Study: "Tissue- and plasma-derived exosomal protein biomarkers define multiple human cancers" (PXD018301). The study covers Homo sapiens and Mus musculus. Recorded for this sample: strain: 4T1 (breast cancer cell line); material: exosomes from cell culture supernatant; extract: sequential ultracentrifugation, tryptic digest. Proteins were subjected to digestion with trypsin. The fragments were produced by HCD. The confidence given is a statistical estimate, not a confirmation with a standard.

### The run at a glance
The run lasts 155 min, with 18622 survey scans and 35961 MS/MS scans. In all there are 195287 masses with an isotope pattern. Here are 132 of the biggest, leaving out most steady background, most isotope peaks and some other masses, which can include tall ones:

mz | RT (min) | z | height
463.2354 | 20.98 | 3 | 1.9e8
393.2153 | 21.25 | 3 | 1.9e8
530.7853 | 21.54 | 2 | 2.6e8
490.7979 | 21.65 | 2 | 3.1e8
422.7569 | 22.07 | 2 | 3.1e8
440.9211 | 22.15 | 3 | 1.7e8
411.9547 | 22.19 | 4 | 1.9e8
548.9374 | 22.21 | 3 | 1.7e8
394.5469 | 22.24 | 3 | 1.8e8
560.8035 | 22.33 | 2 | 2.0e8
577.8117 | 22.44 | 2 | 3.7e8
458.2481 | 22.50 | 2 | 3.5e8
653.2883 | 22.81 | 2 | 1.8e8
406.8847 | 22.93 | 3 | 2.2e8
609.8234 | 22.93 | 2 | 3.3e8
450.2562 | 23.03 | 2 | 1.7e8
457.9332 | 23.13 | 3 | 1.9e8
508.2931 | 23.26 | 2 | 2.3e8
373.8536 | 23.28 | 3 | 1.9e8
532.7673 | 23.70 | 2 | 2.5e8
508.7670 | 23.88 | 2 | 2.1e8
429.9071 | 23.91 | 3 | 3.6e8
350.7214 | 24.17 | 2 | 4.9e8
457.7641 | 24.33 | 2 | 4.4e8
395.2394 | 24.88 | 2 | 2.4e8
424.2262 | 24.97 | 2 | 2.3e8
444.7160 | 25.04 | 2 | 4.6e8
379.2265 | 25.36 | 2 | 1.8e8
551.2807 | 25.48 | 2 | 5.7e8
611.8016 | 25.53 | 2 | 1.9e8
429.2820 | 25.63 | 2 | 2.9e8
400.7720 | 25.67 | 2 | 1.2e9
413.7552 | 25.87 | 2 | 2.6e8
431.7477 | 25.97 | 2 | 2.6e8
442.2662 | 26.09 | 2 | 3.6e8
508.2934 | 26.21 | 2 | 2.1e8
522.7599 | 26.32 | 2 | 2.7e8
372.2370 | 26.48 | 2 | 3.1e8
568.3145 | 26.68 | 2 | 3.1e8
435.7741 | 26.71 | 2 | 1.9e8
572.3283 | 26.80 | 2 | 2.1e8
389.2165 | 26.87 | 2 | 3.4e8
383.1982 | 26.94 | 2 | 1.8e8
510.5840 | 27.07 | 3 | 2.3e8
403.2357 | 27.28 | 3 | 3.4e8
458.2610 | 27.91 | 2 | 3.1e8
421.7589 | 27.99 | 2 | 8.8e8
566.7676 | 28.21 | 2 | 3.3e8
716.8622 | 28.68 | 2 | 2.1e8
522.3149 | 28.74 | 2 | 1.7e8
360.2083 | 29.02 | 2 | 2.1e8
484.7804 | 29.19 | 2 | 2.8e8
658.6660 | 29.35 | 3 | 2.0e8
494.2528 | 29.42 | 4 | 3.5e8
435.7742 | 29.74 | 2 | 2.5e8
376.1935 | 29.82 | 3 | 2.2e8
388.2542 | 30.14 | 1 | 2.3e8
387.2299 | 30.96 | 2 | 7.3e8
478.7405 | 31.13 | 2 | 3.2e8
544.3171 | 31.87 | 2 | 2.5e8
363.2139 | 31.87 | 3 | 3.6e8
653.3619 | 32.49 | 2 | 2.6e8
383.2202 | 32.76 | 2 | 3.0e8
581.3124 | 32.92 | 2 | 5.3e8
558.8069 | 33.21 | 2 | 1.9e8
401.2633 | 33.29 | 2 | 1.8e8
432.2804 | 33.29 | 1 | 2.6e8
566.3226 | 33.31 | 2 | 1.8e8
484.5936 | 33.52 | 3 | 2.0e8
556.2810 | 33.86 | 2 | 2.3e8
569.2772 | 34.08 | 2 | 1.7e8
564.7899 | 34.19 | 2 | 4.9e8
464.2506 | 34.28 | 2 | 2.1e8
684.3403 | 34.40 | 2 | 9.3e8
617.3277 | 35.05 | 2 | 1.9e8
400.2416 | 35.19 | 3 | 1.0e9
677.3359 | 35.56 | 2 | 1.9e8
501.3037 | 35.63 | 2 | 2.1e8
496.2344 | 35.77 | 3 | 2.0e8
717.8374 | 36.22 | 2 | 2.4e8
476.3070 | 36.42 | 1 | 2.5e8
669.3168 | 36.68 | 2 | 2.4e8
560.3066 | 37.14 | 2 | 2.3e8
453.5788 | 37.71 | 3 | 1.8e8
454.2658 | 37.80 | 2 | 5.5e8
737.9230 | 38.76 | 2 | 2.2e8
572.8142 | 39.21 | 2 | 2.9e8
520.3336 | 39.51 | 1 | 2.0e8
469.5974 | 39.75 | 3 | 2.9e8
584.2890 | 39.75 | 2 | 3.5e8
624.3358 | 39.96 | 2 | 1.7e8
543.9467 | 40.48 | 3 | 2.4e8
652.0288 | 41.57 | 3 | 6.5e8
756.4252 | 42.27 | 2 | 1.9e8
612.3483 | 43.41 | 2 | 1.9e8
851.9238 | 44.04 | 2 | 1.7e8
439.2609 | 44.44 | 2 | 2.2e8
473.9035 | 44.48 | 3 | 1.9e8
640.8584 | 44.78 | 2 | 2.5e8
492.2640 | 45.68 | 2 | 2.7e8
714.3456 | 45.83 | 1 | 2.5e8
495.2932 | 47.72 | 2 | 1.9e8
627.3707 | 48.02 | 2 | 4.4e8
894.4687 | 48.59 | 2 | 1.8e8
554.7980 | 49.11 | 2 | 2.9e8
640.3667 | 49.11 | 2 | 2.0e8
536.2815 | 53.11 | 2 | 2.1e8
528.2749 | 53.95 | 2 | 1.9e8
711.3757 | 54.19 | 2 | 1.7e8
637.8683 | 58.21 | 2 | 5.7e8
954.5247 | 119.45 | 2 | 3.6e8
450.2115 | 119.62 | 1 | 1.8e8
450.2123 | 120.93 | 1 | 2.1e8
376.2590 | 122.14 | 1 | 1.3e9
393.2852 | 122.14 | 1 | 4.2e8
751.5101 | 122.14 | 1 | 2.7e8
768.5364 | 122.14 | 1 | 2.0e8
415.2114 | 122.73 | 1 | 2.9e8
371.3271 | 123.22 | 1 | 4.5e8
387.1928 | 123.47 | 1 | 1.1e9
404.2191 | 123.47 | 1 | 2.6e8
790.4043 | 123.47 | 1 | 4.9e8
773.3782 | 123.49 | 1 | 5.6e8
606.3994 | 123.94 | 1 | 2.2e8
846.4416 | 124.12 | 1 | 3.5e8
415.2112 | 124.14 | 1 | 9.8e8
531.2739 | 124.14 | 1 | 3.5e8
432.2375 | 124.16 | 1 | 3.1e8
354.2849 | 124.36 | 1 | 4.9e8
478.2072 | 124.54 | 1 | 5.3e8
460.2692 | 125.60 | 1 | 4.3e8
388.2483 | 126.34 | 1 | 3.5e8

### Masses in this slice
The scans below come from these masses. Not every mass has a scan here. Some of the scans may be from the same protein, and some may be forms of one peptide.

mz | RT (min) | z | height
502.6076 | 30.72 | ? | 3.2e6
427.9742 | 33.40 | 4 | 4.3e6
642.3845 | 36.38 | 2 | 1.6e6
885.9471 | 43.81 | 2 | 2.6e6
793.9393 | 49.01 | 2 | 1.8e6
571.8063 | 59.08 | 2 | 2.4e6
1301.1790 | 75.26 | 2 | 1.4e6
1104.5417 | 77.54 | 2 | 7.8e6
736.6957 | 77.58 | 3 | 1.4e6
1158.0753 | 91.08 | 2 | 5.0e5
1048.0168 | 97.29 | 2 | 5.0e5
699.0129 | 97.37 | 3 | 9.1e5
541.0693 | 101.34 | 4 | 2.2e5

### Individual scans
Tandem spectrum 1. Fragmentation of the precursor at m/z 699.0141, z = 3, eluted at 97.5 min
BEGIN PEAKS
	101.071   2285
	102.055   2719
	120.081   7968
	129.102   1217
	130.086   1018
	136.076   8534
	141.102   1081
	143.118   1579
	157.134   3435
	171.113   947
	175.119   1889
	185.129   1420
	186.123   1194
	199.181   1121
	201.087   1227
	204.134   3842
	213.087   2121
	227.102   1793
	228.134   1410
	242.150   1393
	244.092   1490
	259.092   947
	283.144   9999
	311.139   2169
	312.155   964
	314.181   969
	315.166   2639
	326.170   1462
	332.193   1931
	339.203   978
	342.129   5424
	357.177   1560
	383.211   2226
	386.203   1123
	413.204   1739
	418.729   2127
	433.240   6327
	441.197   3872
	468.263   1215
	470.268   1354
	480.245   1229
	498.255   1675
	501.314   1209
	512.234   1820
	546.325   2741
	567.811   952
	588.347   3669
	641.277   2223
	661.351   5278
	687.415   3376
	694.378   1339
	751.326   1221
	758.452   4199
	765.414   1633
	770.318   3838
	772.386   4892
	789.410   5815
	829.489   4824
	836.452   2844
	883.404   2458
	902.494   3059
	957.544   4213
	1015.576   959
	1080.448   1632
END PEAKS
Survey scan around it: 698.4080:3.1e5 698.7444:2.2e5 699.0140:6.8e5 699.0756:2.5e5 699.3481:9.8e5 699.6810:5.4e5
Leading candidate: none found

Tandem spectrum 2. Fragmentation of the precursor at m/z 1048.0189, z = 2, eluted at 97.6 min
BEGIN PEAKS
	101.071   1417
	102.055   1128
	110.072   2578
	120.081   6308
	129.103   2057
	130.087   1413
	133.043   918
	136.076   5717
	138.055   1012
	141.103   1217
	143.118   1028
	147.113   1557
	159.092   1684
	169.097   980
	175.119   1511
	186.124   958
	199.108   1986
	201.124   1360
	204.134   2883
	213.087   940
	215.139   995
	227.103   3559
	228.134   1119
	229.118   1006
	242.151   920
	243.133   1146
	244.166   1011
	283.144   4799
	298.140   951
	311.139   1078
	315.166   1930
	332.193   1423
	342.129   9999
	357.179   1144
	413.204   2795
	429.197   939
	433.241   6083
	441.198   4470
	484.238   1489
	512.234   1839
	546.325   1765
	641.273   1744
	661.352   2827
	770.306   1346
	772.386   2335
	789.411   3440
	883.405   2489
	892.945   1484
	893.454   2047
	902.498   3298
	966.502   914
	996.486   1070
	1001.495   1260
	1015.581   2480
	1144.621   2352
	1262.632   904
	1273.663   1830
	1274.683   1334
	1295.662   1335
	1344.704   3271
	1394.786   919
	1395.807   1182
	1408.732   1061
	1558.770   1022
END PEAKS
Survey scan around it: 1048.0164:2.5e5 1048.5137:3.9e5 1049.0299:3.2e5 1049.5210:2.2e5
Leading candidate: not identified

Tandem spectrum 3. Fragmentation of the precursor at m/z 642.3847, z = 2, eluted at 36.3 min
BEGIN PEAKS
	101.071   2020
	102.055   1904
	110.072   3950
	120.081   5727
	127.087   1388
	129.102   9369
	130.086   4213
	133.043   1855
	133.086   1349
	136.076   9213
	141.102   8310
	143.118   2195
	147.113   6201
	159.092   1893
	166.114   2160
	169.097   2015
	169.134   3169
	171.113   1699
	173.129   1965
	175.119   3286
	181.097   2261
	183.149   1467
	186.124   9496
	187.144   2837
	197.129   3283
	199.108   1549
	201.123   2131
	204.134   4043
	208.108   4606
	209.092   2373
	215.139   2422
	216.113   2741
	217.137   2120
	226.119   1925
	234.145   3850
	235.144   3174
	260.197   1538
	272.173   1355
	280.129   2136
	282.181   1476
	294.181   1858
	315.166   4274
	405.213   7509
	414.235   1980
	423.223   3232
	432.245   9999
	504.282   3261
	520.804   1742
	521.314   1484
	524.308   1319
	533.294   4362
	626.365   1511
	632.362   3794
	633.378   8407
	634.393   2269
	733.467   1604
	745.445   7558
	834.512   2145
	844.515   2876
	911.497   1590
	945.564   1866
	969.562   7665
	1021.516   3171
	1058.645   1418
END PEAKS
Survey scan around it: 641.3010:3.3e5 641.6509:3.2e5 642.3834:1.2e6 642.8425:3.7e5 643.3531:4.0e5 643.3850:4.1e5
Leading candidate: QPLTVIVTPTSK
How sure: 99%
Lower-ranked matches: -
From: E3 ubiquitin-protein ligase Itchy (Itch, Q8C863)
Marked peaks:
432.245,y4
129.102,y1-18
633.378,p-18^2
745.445,y7
147.113,y1
208.108,b2-18
533.294,y5
130.086,y1-17
234.145,y2
632.362,y6
423.223,b4-17
844.515,y8
209.092,b2-17
634.393,b6-18
834.512,b8-18
101.071,a1
414.235,y4-18
226.119,b2
945.564,y9
733.467,b7-18
521.314,b5-18
1058.645,y10

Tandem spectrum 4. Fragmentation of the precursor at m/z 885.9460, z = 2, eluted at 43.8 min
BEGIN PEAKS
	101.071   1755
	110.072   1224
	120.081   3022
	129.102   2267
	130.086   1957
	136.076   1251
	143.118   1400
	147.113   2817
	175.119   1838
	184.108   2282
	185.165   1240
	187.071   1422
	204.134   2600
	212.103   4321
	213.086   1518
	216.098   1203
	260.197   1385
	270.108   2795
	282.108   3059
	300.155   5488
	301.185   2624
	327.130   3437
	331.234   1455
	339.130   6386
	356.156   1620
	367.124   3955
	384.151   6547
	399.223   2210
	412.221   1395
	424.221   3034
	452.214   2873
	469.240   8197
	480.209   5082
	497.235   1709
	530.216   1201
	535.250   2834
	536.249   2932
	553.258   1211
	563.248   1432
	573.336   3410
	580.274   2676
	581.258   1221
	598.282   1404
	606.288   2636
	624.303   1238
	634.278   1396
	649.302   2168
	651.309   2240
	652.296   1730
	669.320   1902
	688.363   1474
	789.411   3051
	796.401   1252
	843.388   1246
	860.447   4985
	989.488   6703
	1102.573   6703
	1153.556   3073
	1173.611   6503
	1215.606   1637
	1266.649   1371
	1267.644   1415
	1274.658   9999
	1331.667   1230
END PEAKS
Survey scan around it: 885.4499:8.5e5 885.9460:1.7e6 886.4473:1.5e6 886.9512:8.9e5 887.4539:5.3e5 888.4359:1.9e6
Leading candidate: [Carbamidomethyl]-GPDGLTALEATDNQAIK
How sure: 45%
Lower-ranked matches: -
From: Myotrophin (Mtpn, P62774), if the peptide is right
Marked peaks:
1274.658,y12
469.240,a5
989.488,y9
1102.573,y10
384.151,b4
1173.611,y11
860.447,y8
212.103,b2
327.130,b3
573.336,y5
789.411,y7
147.113,y1
270.108,int PDG
580.274,b6-18
184.108,a2
129.102,y1-18
651.309,b7-18
130.086,y1-17
669.320,b7
101.071,imm(Q)
497.235,b5
356.156,a4
213.086,int PD
688.363,y6
331.234,y3
598.282,b6
260.197,y2

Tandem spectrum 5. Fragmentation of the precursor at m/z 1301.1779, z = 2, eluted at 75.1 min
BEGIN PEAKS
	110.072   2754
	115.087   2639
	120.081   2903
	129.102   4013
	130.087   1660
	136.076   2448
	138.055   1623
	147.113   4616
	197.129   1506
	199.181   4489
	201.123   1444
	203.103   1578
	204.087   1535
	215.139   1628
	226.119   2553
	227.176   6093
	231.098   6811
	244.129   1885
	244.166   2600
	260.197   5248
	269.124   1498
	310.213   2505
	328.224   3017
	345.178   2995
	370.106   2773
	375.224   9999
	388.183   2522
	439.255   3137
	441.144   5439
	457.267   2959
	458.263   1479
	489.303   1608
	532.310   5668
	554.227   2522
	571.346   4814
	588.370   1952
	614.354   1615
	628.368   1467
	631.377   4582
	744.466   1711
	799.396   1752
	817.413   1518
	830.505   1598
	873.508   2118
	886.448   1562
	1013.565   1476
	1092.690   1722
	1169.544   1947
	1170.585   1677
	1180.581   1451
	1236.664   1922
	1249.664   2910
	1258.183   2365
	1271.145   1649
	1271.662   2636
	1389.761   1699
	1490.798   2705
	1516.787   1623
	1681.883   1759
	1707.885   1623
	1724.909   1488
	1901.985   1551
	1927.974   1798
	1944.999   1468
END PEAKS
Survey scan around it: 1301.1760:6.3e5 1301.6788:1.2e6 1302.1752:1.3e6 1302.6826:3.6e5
Leading candidate: unassigned

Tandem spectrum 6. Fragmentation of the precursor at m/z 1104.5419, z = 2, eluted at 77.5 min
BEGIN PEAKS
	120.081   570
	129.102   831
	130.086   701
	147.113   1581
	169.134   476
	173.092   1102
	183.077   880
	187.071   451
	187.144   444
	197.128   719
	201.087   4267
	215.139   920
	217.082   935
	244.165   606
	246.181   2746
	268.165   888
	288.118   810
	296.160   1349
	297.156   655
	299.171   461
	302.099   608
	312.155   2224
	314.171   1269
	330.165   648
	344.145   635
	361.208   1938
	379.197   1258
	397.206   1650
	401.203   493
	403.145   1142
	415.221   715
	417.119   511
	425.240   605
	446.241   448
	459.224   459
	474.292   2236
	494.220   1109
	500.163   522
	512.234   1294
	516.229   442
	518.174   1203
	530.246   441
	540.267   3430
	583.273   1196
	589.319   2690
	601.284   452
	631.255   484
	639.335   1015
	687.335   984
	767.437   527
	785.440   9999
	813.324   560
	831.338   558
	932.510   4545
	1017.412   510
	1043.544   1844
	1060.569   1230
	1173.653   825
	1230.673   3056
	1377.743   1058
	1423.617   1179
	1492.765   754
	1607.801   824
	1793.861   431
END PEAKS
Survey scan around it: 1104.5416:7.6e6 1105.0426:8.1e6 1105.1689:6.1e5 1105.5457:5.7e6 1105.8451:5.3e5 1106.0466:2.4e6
Leading candidate: EALTDADDFGLQFPVDLDVK
How sure: 99%
Lower-ranked matches: -
From: Phospholipid scramblase 3 (Plscr3, Q9JIZ9)
Marked peaks:
785.440,y7
932.510,y8
201.087,b2
540.267,int PVDLD
1230.673,y11
246.181,y2
589.319,y5
474.292,y4
312.155,int PVD
361.208,y3
1043.544,y9-17
397.206,b4-18
147.113,y1
296.160,b3-18
512.234,b5-18
314.171,b3
1060.569,y9
583.273,b6-18
403.145,int TDAD
173.092,a2
1377.743,y12
639.335,int PVDLDV
217.082,int TD
215.139,int LT
183.077,b2-18
129.102,y1-18
1173.653,y10
1607.801,y14
288.118,int TDA
1492.765,y13
197.128,int PV
415.221,b4
130.086,y1-17
330.165,int LTD
344.145,int DLD
302.099,int DAD
425.240,int PVDL
120.081,imm(F)
813.324,b8-18
831.338,b8
767.437,y7-18
1017.412,b10-18
401.203,int ALTD
169.134,int PV-28
299.171,int GLQ
459.224,int FPVD
601.284,b6
187.071,int DA
446.241,int FGLQ
187.144,int LT-28
530.246,b5
1793.861,y16

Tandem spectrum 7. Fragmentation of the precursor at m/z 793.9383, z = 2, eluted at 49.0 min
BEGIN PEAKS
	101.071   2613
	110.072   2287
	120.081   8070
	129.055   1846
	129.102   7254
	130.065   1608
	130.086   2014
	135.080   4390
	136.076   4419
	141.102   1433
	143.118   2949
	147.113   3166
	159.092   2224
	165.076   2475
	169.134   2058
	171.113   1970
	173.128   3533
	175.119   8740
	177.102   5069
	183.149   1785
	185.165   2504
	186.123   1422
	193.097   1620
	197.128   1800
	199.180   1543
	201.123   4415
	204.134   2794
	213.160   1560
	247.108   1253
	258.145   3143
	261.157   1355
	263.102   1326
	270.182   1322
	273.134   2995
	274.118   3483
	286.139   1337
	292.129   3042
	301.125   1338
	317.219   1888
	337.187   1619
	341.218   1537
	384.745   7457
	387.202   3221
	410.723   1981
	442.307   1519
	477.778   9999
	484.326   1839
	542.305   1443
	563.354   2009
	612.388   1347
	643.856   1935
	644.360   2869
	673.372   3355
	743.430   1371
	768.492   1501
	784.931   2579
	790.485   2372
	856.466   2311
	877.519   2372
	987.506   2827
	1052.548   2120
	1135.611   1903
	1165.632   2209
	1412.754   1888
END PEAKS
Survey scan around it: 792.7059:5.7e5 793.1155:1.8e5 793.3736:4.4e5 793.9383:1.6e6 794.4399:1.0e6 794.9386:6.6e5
Leading candidate: [Carbamidomethyl]-FSILDADRQPVLR
How sure: 70%
Lower-ranked matches: -
From: Phospholipid scramblase 3 (Plscr3, Q9JIZ9), if the peptide is right
Marked peaks:
477.778,y8^2
175.119,y1
120.081,imm(F)
384.745,y6^2
177.102,a1
274.118,b2-18
387.202,b3-18
292.129,b2
101.071,imm(Q)
784.931,p-18^2
1165.632,y10-17
1052.548,y9-17
1412.754,b12
484.326,y4
612.388,y5

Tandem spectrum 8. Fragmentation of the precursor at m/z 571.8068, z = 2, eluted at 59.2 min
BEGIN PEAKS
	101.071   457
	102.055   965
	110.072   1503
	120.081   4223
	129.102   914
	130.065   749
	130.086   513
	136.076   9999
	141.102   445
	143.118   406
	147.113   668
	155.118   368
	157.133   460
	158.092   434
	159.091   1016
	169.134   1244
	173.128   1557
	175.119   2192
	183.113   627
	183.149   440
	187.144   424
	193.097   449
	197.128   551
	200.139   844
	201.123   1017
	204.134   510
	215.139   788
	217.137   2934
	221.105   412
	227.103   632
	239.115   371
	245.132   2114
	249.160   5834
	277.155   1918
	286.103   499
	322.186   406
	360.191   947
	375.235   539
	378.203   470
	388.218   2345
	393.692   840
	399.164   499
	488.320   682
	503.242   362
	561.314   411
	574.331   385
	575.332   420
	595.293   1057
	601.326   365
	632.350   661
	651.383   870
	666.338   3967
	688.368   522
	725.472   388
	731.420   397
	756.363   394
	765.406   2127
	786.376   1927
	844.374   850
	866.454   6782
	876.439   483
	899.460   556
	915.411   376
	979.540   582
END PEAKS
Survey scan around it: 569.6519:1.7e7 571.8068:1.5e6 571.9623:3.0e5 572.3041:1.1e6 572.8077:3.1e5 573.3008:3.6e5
Leading candidate: YLTVAC[Carbamidomethyl]IFR
How sure: 99%
Lower-ranked matches: -
From: Tubulin beta-1 chain (Tubb1, A2AQ07)
Marked peaks:
136.076,imm(Y)
866.454,y7
249.160,a2
120.081,imm(F)
666.338,y5
175.119,y1
765.406,y6
277.155,b2
173.128,int TV-28
201.123,int TV
360.191,b3-18
215.139,int LT
183.113,int TV-18
979.540,y8
197.128,int LT-18
378.203,b3
158.092,y1-17
187.144,int LT-28
322.186,y2
Looks chimeric with: IMLPWDPSGK [z=2] - y1 147.113, y2 204.134, b2 245.132, y4 388.218, y5 503.242, y7 786.376, y8 899.460

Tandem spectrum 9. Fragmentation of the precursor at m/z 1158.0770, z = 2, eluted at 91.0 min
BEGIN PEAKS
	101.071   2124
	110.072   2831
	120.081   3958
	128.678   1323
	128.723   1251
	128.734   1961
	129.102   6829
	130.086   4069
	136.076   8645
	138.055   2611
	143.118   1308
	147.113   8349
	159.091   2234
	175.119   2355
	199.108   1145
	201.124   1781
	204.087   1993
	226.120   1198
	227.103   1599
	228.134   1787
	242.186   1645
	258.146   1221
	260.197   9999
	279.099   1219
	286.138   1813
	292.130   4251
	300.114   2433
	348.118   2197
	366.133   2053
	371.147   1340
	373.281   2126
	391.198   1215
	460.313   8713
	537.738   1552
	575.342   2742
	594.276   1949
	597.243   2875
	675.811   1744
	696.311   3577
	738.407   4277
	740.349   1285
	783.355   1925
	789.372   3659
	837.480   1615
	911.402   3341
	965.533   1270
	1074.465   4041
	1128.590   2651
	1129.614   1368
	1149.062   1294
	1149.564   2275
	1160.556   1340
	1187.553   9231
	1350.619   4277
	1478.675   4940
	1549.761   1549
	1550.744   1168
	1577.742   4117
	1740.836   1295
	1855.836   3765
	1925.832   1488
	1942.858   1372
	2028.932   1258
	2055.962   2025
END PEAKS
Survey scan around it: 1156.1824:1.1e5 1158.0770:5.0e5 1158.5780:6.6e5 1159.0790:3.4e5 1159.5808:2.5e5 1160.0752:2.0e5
Leading candidate: C[Pyro-carbamidomethyl]RAPEVSQYIYQVYDSILK
How sure: 75%
Lower-ranked matches: -
From: AP-2 complex subunit beta (Ap2b1, Q9DBG3), if the peptide is right
Marked peaks:
260.197,y2
1187.553,b10
460.313,y4
136.076,imm(Y)
147.113,y1
129.102,y1-18
1478.675,b12
738.407,y6
1350.619,b11
292.130,int QY
1577.742,b13
130.086,y1-17
1074.465,b9
1855.836,b15
789.372,b13^2
696.311,b6
911.402,b8
597.243,b5
575.342,y5
1128.590,y9
300.114,b2
1149.564,p-17^2
348.118,int YDS-18
373.281,y3
101.071,imm(Q)
366.133,int YDS
2055.962,b17
594.276,b10^2
783.355,b7
228.134,int QV
201.124,int SI
675.811,b11^2
242.186,y2-18
837.480,y7
227.103,int PE
537.738,b9^2
1925.832,b16-17
1942.858,b16
371.147,b3
1740.836,b14
1149.062,p-18^2
965.533,y8
279.099,int YD
391.198,int YQV
199.108,int PE-28

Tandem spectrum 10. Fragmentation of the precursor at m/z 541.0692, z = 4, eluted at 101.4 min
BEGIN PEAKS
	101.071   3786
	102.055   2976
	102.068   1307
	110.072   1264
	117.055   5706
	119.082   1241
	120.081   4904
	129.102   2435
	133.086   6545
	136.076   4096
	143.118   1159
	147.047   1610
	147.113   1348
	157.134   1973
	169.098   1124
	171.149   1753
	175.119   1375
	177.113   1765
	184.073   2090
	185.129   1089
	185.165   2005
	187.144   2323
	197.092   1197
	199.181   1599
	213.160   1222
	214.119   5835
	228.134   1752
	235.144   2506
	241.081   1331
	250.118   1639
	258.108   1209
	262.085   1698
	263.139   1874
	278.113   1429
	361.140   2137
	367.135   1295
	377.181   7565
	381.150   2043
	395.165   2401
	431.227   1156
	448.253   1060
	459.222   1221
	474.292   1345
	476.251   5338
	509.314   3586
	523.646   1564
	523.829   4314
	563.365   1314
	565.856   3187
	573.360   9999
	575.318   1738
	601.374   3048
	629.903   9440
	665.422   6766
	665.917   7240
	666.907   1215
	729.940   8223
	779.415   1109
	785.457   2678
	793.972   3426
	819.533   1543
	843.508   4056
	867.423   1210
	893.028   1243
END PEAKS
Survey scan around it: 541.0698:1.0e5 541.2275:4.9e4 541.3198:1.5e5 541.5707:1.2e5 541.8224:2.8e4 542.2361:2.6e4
Leading candidate: VNYVVQEAIVVIRDIFRK
How sure: 99%
Lower-ranked matches: -
From: AP-2 complex subunit beta (Ap2b1, Q9DBG3)
Marked peaks:
573.360,y9^2
629.903,y10^2
729.940,y12^2
377.181,b3
665.917,y11^2 isotope
665.422,y11^2
214.119,b2
476.251,b4
120.081,imm(F)
523.829,y8^2
136.076,imm(Y)
843.508,y14^2
101.071,imm(Q)
793.972,y13^2
102.055,imm(E)
785.457,y13-17^2
235.144,int YV-28
129.102,y1-18
185.165,int IV-28
157.134,int AI-28
263.139,int YV
228.134,int VQ
575.318,b5
250.118,int NY-28
278.113,int NY
147.113,y1
474.292,y7^2
563.365,y4
213.160,int IV
459.222,b4-17
258.108,int QE
197.092,b2-17
185.129,int AI
448.253,a4

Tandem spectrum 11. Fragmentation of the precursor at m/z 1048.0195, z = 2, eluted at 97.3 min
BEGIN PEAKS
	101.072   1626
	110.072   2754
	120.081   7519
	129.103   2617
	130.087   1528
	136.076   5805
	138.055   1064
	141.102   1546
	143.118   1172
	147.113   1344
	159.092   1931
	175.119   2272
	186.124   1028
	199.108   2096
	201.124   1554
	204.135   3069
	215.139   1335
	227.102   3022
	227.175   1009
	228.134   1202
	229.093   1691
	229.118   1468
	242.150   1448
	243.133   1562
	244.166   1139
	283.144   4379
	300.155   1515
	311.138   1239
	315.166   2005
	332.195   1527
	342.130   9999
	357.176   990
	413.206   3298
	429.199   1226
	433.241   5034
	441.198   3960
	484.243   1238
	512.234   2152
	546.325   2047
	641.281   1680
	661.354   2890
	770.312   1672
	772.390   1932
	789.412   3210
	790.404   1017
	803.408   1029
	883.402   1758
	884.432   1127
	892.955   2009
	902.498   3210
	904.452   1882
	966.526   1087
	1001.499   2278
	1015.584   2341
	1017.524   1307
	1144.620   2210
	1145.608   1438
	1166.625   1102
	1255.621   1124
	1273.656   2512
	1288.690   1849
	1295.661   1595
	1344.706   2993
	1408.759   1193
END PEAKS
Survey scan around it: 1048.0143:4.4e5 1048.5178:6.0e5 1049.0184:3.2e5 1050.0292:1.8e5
Leading candidate: no confident match

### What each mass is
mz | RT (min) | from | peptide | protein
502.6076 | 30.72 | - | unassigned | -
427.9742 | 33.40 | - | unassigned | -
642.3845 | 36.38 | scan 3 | QPLTVIVTPTSK | Itch
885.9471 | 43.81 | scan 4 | [Carbamidomethyl]-GPDGLTALEATDNQAIK (only a guess) | Mtpn, if the peptide is right
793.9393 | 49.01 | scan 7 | [Carbamidomethyl]-FSILDADRQPVLR (uncertain) | Plscr3, if the peptide is right
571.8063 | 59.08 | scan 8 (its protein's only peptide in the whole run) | YLTVAC[Carbamidomethyl]IFR | Tubb1 (rests on one peptide)
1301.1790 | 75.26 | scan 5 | unassigned | -
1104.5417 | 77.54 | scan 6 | EALTDADDFGLQFPVDLDVK | Plscr3
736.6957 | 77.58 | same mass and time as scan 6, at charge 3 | EALTDADDFGLQFPVDLDVK | Plscr3
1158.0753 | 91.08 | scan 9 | C[Pyro-carbamidomethyl]RAPEVSQYIYQVYDSILK (uncertain) | Ap2b1, if the peptide is right
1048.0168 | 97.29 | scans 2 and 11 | unassigned | -
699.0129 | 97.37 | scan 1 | unassigned | -
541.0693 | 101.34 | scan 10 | VNYVVQEAIVVIRDIFRK | Ap2b1